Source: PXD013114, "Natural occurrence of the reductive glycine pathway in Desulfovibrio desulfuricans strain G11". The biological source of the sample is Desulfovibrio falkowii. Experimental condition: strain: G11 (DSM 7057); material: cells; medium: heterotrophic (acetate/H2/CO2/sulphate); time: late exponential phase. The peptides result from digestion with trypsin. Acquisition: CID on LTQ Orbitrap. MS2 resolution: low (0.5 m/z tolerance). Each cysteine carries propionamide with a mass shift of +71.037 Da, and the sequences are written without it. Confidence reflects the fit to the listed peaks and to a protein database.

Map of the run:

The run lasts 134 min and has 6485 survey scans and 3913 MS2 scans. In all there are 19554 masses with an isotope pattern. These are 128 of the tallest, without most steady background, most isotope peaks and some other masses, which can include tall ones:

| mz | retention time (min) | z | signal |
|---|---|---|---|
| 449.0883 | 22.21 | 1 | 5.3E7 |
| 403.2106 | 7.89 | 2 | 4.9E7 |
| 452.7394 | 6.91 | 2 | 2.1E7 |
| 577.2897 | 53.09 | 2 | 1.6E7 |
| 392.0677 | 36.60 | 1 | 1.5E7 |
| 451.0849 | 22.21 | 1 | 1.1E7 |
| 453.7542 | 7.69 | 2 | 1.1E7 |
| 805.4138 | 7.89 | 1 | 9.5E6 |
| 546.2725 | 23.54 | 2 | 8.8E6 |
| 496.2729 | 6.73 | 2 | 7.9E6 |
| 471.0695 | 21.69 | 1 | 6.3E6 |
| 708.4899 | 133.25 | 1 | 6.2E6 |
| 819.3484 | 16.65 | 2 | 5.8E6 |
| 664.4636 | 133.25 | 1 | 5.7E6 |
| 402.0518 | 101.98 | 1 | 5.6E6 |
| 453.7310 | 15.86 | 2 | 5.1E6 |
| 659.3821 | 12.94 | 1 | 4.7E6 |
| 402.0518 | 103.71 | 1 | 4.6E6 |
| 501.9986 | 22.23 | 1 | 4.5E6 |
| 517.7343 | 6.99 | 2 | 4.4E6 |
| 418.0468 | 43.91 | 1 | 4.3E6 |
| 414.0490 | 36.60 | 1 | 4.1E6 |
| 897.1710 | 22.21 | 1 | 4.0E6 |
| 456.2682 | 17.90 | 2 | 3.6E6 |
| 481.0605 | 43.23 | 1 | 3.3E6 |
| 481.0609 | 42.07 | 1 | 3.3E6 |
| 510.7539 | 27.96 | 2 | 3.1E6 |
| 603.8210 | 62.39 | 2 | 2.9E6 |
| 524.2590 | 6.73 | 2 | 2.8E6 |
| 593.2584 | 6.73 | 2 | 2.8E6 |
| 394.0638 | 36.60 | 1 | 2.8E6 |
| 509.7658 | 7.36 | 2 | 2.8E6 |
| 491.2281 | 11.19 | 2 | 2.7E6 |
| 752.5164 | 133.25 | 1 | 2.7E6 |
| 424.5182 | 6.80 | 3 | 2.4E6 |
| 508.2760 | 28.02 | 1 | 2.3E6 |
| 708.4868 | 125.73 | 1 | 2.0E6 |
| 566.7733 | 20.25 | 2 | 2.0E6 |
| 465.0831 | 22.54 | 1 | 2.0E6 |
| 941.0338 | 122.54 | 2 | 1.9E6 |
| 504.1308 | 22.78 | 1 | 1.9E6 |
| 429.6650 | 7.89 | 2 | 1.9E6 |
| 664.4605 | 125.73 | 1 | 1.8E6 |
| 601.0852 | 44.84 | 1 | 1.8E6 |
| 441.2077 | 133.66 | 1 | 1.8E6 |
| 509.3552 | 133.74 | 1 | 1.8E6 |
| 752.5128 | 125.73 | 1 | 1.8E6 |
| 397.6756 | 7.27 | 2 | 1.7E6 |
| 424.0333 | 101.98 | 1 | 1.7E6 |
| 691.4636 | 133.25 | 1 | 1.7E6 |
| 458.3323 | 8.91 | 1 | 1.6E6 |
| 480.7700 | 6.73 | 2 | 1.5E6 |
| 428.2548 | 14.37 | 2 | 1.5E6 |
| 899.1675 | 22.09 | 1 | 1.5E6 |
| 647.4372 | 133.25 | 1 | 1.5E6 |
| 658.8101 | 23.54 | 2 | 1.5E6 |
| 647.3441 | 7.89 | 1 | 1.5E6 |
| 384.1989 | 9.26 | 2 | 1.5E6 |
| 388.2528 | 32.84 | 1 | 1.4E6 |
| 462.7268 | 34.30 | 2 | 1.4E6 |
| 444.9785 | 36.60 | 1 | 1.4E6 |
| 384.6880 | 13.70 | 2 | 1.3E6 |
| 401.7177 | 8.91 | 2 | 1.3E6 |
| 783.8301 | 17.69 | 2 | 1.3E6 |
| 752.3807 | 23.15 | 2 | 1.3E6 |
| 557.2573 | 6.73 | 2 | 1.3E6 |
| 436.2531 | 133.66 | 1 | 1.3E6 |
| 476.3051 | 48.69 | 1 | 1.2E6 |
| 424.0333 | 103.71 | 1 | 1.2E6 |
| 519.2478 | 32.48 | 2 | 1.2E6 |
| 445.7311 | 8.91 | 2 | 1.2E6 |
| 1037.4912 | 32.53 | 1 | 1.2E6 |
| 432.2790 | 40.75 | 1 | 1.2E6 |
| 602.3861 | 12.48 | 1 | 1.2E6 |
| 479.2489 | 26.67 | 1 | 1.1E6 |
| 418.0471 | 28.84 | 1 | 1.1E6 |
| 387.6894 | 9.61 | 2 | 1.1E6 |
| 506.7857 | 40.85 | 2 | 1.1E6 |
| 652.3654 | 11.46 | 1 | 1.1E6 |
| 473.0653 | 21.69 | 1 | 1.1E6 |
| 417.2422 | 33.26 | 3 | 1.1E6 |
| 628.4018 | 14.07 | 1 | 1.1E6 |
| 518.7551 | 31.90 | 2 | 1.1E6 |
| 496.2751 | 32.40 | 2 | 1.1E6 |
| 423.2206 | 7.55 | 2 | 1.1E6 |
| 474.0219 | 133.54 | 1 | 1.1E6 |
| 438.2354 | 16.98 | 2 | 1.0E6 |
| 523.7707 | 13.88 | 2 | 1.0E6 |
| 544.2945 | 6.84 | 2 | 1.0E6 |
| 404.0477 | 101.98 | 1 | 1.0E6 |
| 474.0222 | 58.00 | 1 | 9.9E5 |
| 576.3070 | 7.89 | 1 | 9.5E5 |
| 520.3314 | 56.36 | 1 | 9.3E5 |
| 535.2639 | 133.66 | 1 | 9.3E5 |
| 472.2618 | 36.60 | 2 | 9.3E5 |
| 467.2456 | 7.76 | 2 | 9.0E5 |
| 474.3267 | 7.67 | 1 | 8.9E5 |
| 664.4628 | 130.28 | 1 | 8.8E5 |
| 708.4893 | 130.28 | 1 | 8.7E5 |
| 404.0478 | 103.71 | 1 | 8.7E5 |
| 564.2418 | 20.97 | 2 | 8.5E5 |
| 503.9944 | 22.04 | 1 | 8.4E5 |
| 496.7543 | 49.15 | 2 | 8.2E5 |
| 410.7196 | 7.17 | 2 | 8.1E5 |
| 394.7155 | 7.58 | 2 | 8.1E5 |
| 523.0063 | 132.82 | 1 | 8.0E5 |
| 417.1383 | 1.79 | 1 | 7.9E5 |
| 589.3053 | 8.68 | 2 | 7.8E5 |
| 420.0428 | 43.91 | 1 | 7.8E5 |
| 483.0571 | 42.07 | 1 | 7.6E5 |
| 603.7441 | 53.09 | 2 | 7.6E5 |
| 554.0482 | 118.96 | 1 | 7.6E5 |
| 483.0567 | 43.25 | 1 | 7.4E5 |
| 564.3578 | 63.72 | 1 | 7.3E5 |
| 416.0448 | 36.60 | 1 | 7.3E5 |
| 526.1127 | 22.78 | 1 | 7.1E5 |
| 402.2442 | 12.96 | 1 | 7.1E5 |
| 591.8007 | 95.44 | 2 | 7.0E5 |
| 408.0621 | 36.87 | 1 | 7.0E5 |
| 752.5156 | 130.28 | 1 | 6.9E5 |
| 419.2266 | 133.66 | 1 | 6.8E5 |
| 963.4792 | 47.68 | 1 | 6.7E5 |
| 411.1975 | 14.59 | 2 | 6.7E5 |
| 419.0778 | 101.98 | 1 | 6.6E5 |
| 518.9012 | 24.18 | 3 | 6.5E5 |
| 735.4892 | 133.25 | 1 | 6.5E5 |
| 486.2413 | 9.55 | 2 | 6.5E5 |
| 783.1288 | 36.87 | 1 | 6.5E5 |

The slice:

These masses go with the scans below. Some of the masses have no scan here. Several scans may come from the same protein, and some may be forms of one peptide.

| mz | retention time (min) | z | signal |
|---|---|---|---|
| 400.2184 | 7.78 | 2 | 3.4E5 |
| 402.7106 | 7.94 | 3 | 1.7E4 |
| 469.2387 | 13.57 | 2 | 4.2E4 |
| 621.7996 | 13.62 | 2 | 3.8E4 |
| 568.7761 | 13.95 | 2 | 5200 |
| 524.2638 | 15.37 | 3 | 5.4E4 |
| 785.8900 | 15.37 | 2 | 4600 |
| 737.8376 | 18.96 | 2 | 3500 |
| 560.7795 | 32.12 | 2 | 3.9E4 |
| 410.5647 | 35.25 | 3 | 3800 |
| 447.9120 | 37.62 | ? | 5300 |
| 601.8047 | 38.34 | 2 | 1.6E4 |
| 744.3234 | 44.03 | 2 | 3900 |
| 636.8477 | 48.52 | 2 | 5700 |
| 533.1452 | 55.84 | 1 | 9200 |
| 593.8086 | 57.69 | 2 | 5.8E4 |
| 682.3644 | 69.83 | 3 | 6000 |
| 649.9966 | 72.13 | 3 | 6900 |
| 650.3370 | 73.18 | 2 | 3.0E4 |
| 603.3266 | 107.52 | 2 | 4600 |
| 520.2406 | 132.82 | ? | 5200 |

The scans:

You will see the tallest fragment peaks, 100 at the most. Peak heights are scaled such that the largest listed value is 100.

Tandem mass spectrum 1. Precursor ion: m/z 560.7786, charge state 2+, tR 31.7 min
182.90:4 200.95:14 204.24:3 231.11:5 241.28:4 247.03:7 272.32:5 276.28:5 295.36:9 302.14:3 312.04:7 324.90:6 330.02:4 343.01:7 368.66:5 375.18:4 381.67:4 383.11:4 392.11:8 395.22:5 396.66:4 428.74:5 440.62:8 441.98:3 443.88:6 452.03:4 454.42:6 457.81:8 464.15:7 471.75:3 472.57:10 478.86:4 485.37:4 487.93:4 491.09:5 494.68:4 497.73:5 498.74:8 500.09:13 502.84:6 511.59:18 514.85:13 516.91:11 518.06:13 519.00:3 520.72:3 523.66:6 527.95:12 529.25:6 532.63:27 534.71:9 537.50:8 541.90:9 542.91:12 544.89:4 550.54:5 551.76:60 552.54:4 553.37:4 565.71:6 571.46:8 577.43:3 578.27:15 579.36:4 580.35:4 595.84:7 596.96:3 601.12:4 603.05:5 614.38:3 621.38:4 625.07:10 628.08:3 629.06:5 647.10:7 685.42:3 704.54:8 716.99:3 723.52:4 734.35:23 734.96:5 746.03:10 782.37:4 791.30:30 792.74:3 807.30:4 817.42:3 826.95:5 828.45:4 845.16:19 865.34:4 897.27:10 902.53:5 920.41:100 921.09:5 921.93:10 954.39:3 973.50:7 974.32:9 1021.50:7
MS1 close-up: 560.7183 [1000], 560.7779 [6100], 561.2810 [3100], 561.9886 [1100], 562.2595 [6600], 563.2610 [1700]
Marked peaks: 375.18 -> y3, 734.35 -> y6, 791.30 -> y7, 920.41 -> y8, 511.59 -> y9++, 200.95 -> b2, 330.02 -> b3, 518.06 -> b5, 647.10 -> b6, 746.03 -> b7, 845.16 -> b8, 974.32 -> b9, 182.90 -> b2-H2O, 312.04 -> b3-H2O, 500.09 -> b5-H2O, 629.06 -> b6-H2O, 551.76 -> precursor-H2O++, 519.00 -> b5 isotope
Candidate: VTEGMEVVEK
Match confidence: confident, 99%
Source protein: Peptidyl-prolyl cis-trans isomerase (Defa_26560, A0ABQ0EBI6)

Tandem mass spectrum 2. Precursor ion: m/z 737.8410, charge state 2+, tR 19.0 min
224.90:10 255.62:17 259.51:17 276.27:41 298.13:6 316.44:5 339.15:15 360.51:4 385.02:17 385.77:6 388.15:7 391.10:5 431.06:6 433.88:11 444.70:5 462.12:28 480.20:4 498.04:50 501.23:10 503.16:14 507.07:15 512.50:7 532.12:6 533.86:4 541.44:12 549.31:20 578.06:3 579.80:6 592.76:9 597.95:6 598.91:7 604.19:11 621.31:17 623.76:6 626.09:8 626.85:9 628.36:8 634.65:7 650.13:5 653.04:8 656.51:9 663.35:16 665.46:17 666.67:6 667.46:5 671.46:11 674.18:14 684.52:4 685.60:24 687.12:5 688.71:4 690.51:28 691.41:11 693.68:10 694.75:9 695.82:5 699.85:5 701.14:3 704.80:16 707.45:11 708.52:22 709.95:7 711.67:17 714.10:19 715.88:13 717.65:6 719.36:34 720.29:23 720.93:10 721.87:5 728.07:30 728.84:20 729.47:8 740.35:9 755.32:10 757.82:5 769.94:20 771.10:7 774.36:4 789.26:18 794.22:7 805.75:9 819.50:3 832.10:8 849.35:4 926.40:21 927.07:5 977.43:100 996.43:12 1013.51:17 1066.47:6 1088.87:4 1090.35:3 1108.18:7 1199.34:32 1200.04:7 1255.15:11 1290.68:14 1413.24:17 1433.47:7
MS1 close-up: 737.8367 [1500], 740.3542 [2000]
Marked peaks: 276.27 -> y2, 391.10 -> y3, 462.12 -> y4, 549.31 -> y5, 663.35 -> y6, 849.35 -> y8, 977.43 -> y9, 1090.35 -> y10, 1290.68 -> y12, 385.02 -> b4, 498.04 -> b5, 926.40 -> b9, 1013.51 -> b10, 1199.34 -> b12, 480.20 -> b5-H2O, 794.22 -> b8-H2O, 996.43 -> b10-NH3, 1066.47 -> b11-H2O
Candidate: SPAEIQDANSADTR
Match confidence: confident, 99%
Source protein: Glycoside hydrolase family 57 protein (Defa_22150, A0ABQ0EAN3)

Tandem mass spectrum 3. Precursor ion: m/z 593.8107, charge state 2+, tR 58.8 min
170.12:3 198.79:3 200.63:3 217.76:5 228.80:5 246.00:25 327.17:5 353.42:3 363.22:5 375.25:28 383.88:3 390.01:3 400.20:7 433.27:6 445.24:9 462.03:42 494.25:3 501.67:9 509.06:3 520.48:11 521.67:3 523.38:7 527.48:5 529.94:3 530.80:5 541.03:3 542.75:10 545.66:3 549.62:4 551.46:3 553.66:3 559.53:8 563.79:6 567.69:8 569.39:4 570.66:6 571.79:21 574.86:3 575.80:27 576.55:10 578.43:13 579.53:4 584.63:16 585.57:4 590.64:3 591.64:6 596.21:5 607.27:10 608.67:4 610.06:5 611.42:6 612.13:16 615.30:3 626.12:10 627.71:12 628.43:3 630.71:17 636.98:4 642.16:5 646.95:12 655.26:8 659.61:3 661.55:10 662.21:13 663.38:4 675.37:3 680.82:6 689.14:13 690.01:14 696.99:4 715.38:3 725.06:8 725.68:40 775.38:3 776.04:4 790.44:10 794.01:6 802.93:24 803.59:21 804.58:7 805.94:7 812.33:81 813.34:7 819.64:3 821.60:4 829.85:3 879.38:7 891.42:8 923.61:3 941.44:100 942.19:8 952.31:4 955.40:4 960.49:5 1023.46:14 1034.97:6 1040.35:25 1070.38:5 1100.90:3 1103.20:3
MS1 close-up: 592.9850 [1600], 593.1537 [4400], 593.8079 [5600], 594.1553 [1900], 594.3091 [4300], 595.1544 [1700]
Marked peaks: 628.43 -> y6, 725.68 -> y7, 812.33 -> y8, 941.44 -> y9, 246.00 -> b2, 375.25 -> b3, 462.03 -> b4, 1040.35 -> b10, 445.24 -> b4-NH3, 541.03 -> b5-H2O, 642.16 -> b6-H2O, 1023.46 -> b10-NH3, 584.63 -> precursor-H2O++, 813.34 -> y8 isotope
Candidate: NMESPTGPLIK
Match confidence: confident, 99%
Source protein: Cytochrome c domain-containing protein (Defa_08780, A0ABQ0E710)

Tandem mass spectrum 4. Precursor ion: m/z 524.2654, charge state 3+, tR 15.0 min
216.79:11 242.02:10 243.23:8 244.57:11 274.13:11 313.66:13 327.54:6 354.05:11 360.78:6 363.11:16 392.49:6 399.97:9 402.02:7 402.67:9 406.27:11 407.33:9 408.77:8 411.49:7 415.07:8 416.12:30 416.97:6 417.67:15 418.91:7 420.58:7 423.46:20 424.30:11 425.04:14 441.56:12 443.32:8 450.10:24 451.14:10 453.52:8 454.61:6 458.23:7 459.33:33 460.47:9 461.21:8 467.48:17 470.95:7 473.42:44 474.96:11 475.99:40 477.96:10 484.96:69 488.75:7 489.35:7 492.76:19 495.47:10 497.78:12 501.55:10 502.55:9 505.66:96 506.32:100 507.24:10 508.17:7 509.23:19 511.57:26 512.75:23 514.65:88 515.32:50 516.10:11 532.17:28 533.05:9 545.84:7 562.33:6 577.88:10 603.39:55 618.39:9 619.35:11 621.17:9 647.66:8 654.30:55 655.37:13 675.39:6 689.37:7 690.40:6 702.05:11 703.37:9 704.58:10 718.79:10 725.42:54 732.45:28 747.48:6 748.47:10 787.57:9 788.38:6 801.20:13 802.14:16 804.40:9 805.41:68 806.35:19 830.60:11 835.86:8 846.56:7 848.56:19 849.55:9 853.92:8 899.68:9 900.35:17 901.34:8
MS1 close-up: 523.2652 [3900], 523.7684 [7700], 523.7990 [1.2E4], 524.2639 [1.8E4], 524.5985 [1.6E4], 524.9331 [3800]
Marked peaks: 532.17 -> y5, 603.39 -> y6, 732.45 -> y7, 846.56 -> y8, 459.33 -> y9++, 458.23 -> b4, 654.30 -> b6, 725.42 -> b7, 484.96 -> b9++, 577.88 -> b11++, 475.99 -> b9-H2O++, 533.05 -> y5 isotope, 655.37 -> b6 isotope
Candidate: ATREPVANEADNGVK
Match confidence: confident, 99%
Source protein: Peptidyl-prolyl cis-trans isomerase (Defa_26560, A0ABQ0EBI6)

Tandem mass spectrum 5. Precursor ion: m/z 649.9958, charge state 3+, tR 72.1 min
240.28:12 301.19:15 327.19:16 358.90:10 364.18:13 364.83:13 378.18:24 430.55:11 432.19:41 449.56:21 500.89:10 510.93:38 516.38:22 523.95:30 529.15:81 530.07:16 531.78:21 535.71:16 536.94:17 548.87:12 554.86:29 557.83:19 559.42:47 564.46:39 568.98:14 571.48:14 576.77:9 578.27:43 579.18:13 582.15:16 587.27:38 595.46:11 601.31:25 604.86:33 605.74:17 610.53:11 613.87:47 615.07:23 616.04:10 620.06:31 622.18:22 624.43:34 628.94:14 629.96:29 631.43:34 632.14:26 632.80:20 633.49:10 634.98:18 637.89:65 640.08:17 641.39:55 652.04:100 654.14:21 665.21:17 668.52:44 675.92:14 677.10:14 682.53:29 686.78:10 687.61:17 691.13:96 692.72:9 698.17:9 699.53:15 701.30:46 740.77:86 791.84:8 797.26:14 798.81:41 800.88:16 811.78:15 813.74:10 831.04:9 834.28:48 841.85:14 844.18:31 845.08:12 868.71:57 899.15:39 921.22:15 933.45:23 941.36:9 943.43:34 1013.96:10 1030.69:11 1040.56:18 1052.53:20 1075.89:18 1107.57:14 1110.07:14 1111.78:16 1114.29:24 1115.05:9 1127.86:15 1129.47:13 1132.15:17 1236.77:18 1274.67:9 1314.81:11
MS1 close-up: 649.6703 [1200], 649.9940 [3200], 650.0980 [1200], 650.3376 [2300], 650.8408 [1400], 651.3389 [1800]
Marked peaks: 378.18 -> y4, 578.27 -> y6, 691.13 -> y7, 933.45 -> y9, 1030.69 -> y10, 701.30 -> y13++, 844.18 -> y16++, 564.46 -> b10++, 628.94 -> b11++, 579.18 -> y6 isotope
Candidate: EMSQAIKEPIEIEASGSK at M+1
Match confidence: confident, 99%
Source protein: Cytochrome c3 family protein (Defa_21250, A0ABQ0EAE4)

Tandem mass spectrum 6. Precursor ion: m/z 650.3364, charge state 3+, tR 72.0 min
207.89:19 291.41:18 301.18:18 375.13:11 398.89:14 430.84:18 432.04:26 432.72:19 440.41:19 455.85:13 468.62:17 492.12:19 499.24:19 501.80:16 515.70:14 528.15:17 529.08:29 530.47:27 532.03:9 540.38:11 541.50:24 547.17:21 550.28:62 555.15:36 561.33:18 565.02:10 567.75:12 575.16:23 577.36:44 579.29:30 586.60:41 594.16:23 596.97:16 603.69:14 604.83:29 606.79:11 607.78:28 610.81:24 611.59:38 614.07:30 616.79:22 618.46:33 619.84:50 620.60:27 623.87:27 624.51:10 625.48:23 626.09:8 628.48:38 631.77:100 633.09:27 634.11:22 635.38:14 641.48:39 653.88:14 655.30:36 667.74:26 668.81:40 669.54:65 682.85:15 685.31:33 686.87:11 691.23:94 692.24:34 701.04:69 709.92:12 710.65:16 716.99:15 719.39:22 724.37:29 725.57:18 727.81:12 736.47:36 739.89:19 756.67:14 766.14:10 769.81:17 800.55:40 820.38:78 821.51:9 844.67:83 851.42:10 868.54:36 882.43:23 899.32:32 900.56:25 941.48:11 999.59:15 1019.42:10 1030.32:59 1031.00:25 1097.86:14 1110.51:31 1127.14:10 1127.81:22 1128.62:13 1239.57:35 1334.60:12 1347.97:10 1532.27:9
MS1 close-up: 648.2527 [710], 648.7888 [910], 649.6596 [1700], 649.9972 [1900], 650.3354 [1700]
Marked peaks: 691.23 -> y7, 820.38 -> y8, 1030.32 -> y10, 515.70 -> y10++, 701.04 -> y13++, 736.47 -> y14++, 800.55 -> y15++, 606.79 -> y17+++, 547.17 -> b5, 628.48 -> b11++, 685.31 -> b12++, 432.04 -> y5-NH3, 529.08 -> b5-H2O, 899.32 -> b8-H2O, 619.84 -> b11-H2O++, 692.24 -> y7 isotope, 821.51 -> y8 isotope
Candidate: EMSQAIKEPIEIEASGSK at M+2
Match confidence: confident, 99%
Source protein: Cytochrome c3 family protein (Defa_21250, A0ABQ0EAE4)

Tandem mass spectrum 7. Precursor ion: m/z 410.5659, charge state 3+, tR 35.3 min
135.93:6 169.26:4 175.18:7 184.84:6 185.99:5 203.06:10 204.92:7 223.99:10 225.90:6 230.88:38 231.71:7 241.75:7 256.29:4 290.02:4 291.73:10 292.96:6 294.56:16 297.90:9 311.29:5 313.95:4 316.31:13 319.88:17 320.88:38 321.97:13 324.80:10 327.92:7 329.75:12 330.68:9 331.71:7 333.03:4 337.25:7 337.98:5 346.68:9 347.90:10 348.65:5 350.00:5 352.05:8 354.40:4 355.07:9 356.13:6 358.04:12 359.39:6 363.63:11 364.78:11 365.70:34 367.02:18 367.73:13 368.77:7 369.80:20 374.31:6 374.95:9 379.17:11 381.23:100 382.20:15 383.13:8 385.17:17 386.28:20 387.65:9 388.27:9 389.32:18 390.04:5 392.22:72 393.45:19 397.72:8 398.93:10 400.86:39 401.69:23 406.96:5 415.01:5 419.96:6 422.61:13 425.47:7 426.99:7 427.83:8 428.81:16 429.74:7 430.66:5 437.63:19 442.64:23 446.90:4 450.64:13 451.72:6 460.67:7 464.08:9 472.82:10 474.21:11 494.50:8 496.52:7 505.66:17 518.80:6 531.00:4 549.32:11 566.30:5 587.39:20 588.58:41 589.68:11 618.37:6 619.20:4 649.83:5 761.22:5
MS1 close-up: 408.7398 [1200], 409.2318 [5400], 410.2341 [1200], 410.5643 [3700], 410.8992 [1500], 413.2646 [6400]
Marked peaks: nothing assigned
Candidate: unassigned

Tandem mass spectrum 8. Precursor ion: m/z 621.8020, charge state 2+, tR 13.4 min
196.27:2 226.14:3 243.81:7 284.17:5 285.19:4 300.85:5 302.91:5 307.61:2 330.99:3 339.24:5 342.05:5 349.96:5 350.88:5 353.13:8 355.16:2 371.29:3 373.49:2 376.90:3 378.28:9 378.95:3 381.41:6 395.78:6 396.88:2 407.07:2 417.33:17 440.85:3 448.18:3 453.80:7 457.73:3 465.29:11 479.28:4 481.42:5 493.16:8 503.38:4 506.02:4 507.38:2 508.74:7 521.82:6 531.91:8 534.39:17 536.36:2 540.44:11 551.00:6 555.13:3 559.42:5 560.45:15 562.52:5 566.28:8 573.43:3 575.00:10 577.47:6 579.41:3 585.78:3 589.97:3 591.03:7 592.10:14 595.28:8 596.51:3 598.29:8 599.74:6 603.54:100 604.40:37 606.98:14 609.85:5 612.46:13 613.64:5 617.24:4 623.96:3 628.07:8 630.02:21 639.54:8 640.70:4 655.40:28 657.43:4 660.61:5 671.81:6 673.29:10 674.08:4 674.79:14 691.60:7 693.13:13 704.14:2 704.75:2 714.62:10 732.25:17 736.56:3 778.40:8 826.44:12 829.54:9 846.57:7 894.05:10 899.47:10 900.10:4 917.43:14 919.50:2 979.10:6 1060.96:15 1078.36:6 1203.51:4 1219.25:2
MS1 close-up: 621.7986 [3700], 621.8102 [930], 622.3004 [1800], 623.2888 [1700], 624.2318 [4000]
Compared with scan 4, this peptide measures about 328.18 Da lighter. The peaks in common include that scan's y6, y7 and y8.
Marked peaks: 417.33 -> y4, 603.54 -> y6, 732.25 -> y7, 846.57 -> y8, 917.43 -> y9, 826.44 -> b8, 829.54 -> y8-NH3, 899.47 -> y9-H2O, 493.16 -> b5-H2O, 604.40 -> y6 isotope
Candidate: EPVANEADNGVK
Match confidence: confident, 99%
Source protein: Peptidyl-prolyl cis-trans isomerase (Defa_26560, A0ABQ0EBI6)

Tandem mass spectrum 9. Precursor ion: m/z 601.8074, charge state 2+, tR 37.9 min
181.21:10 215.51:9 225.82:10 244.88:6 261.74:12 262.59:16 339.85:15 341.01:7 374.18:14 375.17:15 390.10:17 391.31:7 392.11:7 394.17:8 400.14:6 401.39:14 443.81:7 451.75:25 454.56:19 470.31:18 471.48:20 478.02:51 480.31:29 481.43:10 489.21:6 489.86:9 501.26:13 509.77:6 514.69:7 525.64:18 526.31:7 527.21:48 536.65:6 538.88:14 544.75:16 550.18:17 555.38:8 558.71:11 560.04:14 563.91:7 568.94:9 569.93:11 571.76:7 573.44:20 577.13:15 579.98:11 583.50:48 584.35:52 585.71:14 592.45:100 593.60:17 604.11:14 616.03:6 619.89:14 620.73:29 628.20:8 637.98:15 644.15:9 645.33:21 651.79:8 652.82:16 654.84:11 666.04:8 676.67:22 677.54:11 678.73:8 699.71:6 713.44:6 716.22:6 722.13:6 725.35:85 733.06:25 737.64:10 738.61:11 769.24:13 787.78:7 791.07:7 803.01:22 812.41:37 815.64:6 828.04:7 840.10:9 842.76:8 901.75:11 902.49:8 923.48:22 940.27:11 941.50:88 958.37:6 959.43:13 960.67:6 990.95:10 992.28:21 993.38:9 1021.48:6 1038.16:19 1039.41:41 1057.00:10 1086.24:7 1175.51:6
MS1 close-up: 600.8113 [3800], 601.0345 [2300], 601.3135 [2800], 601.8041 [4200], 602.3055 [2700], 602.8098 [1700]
Relative to scan 3, the neutral mass is about 15.99 Da heavier. The peaks in common include that scan's y6, y7, y8 and y9. Moved by the same mass: scan 3's b4 to 478.02.
Marked peaks: 470.31 -> y4, 527.21 -> y5, 628.20 -> y6, 725.35 -> y7, 812.41 -> y8, 941.50 -> y9, 471.48 -> y9++, 544.75 -> y10++, 478.02 -> b4, 733.06 -> b7, 923.48 -> y9-H2O, 244.88 -> b2-NH3, 716.22 -> b7-NH3, 1039.41 -> b10-NH3, 592.45 -> precursor-H2O++
Candidate: NM(ox)ESPTGPLIK
Match confidence: confident, 99%
Source protein: Cytochrome c domain-containing protein (Defa_08780, A0ABQ0E710)

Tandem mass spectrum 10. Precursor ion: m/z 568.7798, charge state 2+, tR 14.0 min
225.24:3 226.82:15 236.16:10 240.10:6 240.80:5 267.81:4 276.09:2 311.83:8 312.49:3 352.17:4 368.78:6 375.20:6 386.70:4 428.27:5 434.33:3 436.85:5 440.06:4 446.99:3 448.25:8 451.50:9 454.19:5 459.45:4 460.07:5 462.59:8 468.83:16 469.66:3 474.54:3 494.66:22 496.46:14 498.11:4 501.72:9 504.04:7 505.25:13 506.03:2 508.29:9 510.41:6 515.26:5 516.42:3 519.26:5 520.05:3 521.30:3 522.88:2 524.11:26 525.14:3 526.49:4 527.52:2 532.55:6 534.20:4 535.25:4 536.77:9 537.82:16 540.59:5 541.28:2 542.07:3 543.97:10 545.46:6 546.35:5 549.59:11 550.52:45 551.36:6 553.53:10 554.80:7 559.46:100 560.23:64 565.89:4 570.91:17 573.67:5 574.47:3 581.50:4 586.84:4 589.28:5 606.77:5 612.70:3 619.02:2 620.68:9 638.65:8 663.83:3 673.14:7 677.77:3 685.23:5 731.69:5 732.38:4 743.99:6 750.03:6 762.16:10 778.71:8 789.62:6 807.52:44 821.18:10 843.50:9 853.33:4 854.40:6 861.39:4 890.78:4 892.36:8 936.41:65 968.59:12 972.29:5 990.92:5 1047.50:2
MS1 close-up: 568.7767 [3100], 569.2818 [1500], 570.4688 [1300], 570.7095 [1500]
Relative to scan 1, the neutral mass is about 16.00 Da heavier. The peaks in common include scan 1's y3. Shifted by that mass: scan 1's b5 to 534.20, b7 to 762.16, b8 to 861.39, y7 to 807.52, y8 to 936.41.
Marked peaks: 276.09 -> y2, 375.20 -> y3, 807.52 -> y7, 936.41 -> y8, 468.83 -> y8++, 534.20 -> b5, 762.16 -> b7, 861.39 -> b8, 732.38 -> y6-H2O, 843.50 -> b8-H2O, 559.46 -> precursor-H2O++
Candidate: VTEGM(ox)EVVEK
Match confidence: confident, 99%
Source protein: Peptidyl-prolyl cis-trans isomerase (Defa_26560, A0ABQ0EBI6)

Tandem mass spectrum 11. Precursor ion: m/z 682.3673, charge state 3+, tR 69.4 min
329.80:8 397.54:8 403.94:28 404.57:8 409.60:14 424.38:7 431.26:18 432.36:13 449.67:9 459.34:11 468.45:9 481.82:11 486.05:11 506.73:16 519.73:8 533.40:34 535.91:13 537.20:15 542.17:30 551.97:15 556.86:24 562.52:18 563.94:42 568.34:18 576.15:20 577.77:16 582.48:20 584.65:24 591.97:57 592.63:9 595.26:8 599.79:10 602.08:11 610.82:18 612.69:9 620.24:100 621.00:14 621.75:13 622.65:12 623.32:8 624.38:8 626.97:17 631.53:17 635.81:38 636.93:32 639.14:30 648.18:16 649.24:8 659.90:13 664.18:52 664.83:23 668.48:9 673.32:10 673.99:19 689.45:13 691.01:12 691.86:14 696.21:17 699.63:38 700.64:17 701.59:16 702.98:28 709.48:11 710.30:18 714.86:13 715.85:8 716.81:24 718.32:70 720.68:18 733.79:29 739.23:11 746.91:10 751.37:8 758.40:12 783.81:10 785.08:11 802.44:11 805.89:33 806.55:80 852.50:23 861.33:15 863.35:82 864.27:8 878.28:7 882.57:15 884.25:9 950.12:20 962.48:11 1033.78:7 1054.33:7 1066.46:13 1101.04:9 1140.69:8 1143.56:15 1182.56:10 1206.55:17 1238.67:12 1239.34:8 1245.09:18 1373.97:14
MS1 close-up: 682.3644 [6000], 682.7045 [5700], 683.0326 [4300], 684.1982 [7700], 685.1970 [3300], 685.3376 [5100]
Marked peaks: 459.34 -> y4, 709.48 -> y6, 806.55 -> y7, 403.94 -> y7++, 863.35 -> y8, 962.48 -> y9, 1033.78 -> y10, 758.40 -> y15++, 852.50 -> y17++, 506.73 -> b10++, 1182.56 -> b12, 591.97 -> b12++, 620.24 -> b13++, 533.40 -> b11-H2O++, 864.27 -> y8 isotope
Candidate: EVISTDKAPAAVGPYSQAIK
Match confidence: confident, 98%
Source protein: RidA family protein (Defa_12540, A0ABQ0E7Y6)

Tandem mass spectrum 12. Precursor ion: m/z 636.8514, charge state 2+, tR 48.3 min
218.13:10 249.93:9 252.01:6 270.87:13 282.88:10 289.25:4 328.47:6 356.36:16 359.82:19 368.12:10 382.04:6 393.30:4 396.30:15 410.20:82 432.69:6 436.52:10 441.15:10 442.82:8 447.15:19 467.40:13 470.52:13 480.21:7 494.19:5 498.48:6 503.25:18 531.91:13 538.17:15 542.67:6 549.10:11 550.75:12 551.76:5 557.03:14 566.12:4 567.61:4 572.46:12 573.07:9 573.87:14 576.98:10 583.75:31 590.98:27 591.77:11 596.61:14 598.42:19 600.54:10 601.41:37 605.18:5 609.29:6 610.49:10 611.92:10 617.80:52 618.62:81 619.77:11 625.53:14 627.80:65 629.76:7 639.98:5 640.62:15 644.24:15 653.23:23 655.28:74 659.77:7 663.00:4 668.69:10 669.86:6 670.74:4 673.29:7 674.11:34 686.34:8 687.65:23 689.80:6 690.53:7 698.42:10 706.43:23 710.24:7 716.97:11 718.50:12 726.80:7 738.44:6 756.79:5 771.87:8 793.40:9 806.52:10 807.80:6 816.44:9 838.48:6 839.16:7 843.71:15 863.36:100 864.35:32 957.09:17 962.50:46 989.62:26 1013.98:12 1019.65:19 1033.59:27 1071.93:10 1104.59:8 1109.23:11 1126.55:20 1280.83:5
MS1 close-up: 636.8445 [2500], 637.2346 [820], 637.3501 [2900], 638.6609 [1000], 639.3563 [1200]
Compared with scan 11, this peptide measures about 772.39 Da lighter. Recurring here: scan 11's y7, y8, y9 and y10. Shifted by that mass: scan 11's b12 to 410.20 (b5 here).
Marked peaks: 806.52 -> y7, 863.36 -> y8, 962.50 -> y9, 1033.59 -> y10, 1104.59 -> y11, 601.41 -> y12++, 410.20 -> b5, 1126.55 -> b12, 627.80 -> precursor-H2O++, 864.35 -> y8 isotope
Candidate: APAAVGPYSQAIK
Match confidence: confident, 99%
Source protein: RidA family protein (Defa_12540, A0ABQ0E7Y6)

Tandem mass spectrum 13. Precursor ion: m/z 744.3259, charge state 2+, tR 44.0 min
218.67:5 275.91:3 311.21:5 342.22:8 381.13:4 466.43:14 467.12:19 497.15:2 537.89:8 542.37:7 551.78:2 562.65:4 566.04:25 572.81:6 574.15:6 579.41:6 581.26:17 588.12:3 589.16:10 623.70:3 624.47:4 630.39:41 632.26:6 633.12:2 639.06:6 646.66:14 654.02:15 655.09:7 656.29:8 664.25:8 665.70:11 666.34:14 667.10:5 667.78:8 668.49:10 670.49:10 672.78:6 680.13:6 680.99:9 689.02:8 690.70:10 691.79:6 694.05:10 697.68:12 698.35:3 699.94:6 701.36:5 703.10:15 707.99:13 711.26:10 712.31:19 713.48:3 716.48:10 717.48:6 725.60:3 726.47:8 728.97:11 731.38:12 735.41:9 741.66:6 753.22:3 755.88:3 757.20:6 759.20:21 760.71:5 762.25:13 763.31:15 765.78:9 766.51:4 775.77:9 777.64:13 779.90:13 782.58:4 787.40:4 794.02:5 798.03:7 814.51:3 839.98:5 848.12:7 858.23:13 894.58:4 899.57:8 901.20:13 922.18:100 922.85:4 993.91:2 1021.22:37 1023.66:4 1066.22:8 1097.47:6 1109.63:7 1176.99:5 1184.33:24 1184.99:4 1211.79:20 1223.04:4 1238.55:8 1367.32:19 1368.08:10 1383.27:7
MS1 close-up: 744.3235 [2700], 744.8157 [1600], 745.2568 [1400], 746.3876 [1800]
Marked peaks: 630.39 -> y5, 759.20 -> y6, 922.18 -> y7, 1021.22 -> y8, 1184.33 -> y9, 467.12 -> b3, 566.04 -> b4, 728.97 -> b5, 858.23 -> b6, 711.26 -> b5-H2O, 1066.22 -> b8-NH3, 735.41 -> precursor-H2O++
Candidate: CEYVYEPQEEK
Match confidence: probable, 90%
Source protein: ATP synthase gamma chain (atpG, A0ABQ0ECP6)

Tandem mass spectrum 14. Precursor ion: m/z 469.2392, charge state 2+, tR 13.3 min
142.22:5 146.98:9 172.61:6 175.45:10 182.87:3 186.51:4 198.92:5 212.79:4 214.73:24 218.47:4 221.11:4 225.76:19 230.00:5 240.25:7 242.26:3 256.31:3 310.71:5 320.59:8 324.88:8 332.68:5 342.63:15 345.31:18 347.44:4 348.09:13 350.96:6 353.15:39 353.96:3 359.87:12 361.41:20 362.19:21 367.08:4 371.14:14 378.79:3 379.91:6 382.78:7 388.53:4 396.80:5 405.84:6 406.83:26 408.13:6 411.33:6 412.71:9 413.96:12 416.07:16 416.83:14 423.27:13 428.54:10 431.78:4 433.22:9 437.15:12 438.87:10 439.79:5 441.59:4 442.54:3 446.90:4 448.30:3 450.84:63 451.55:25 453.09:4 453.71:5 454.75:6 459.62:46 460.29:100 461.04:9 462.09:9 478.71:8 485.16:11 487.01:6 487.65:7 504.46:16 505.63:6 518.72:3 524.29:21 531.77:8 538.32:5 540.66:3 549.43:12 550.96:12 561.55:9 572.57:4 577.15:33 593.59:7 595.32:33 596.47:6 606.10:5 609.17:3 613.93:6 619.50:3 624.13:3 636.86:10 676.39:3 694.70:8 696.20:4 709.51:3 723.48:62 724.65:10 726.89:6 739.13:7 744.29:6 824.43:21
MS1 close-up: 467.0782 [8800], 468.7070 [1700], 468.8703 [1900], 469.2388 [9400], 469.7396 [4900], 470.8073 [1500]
Marked peaks: 361.41 -> y3, 524.29 -> y4, 595.32 -> y5, 723.48 -> y6, 362.19 -> y6++, 824.43 -> y7, 412.71 -> y7++, 577.15 -> b5, 460.29 -> precursor-H2O++, 596.47 -> y5 isotope, 724.65 -> y6 isotope
Candidate: ITQAYADR
Match confidence: probable, 95%
Source protein: ATP synthase gamma chain (atpG, A0ABQ0ECP6)

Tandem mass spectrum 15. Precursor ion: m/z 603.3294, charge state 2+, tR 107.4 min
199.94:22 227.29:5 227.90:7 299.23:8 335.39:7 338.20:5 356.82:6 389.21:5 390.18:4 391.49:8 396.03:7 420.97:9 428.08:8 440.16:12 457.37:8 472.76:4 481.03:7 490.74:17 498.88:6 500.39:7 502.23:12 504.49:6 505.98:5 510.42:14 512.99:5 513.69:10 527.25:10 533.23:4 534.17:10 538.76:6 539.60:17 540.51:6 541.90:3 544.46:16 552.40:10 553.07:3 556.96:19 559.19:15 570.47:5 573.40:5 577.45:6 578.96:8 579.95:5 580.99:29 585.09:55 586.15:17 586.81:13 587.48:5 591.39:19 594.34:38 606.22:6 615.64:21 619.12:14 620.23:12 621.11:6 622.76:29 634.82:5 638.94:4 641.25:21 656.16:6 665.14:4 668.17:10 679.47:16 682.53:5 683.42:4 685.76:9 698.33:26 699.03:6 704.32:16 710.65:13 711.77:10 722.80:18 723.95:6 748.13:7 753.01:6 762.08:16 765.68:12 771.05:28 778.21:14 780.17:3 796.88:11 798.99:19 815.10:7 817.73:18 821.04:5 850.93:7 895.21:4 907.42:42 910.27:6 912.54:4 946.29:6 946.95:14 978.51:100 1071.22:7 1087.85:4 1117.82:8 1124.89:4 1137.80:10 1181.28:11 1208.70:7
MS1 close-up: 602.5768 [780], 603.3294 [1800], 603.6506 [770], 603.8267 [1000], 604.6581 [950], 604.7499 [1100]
Marked peaks: 502.23 -> y4, 615.64 -> y5, 907.42 -> y7, 978.51 -> y8, 299.23 -> b3, 428.08 -> b4, 591.39 -> b5, 704.32 -> b6, 573.40 -> b5-H2O, 594.34 -> precursor-H2O++
Candidate: NIAEYLNQLK
Match confidence: confident, 98%
Source protein: Cytochrome c domain-containing protein (Defa_08780, A0ABQ0E710)

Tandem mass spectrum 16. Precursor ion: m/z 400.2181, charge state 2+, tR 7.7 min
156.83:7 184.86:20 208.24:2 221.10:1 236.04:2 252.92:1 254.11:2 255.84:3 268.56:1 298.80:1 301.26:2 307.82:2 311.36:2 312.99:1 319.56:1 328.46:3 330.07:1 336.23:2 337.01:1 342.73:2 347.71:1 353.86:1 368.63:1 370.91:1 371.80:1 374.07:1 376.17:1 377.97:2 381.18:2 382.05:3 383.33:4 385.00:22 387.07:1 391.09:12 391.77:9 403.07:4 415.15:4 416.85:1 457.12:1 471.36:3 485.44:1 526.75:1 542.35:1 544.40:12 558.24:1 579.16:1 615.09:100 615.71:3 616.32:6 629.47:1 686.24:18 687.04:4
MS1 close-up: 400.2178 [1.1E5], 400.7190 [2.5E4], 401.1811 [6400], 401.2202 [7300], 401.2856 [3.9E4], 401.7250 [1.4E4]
Marked peaks: 415.15 -> y4, 544.40 -> y5, 615.09 -> y6, 686.24 -> y7, 184.86 -> b2, 385.00 -> b4, 391.09 -> precursor-H2O++
Candidate: LAAENPGK
Match confidence: confident, 98%
Source protein: Cytochrome c3 family protein (Defa_21250, A0ABQ0EAE4)

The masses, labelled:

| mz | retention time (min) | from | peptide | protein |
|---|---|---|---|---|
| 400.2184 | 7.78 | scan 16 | LAAENPGK | Cytochrome c3 family protein (A0ABQ0EAE4) |
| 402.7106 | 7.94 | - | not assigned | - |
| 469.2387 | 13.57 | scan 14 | ITQAYADR | atpG |
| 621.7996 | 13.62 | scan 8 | EPVANEADNGVK | Peptidyl-prolyl cis-trans isomerase (A0ABQ0EBI6) |
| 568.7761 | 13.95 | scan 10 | VTEGM(ox)EVVEK | Peptidyl-prolyl cis-trans isomerase (A0ABQ0EBI6) |
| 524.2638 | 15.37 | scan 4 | ATREPVANEADNGVK | Peptidyl-prolyl cis-trans isomerase (A0ABQ0EBI6) |
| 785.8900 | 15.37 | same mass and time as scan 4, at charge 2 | ATREPVANEADNGVK | Peptidyl-prolyl cis-trans isomerase (A0ABQ0EBI6) |
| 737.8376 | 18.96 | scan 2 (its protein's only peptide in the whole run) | SPAEIQDANSADTR | Glycoside hydrolase family 57 protein (A0ABQ0EAN3) (rests on one peptide) |
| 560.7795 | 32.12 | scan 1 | VTEGMEVVEK | Peptidyl-prolyl cis-trans isomerase (A0ABQ0EBI6) |
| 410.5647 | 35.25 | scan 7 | not assigned | - |
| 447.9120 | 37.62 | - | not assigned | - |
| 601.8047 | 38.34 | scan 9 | NM(ox)ESPTGPLIK | Cytochrome c domain-containing protein (A0ABQ0E710) |
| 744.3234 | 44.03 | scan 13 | CEYVYEPQEEK | atpG |
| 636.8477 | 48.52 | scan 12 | APAAVGPYSQAIK | RidA family protein (A0ABQ0E7Y6) |
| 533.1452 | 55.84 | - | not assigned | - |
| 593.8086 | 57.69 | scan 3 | NMESPTGPLIK | Cytochrome c domain-containing protein (A0ABQ0E710) |
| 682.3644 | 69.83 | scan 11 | EVISTDKAPAAVGPYSQAIK | RidA family protein (A0ABQ0E7Y6) |
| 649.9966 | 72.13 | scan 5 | EMSQAIKEPIEIEASGSK at M+1 | Cytochrome c3 family protein (A0ABQ0EAE4) |
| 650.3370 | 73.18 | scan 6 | EMSQAIKEPIEIEASGSK at M+2 | Cytochrome c3 family protein (A0ABQ0EAE4) |
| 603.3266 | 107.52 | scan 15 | NIAEYLNQLK | Cytochrome c domain-containing protein (A0ABQ0E710) |
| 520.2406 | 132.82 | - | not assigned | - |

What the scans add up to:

- Scans 1, 4, 8 and 10: 3 peptides of Peptidyl-prolyl cis-trans isomerase (Defa_26560, A0ABQ0EBI6). These scans cover residues 68-82 and 131-140 of its 169 residues.
- Scans 3, 9 and 15: 2 peptides of Cytochrome c domain-containing protein (Defa_08780, A0ABQ0E710). These scans cover residues 69-79 and 94-103 of its 103 residues.
- Scans 5, 6 and 16: 2 peptides of Cytochrome c3 family protein (Defa_21250, A0ABQ0EAE4). These scans cover residues 26-43 and 112-119 of its 147 residues.
- Scans 11 and 12: 2 peptides of RidA family protein (Defa_12540, A0ABQ0E7Y6). These scans cover residues 4-23 of its 126 residues.
- Scans 13 and 14: 2 peptides of ATP synthase gamma chain (atpG, A0ABQ0ECP6). These scans cover residues 134-141 and 209-219 of its 294 residues.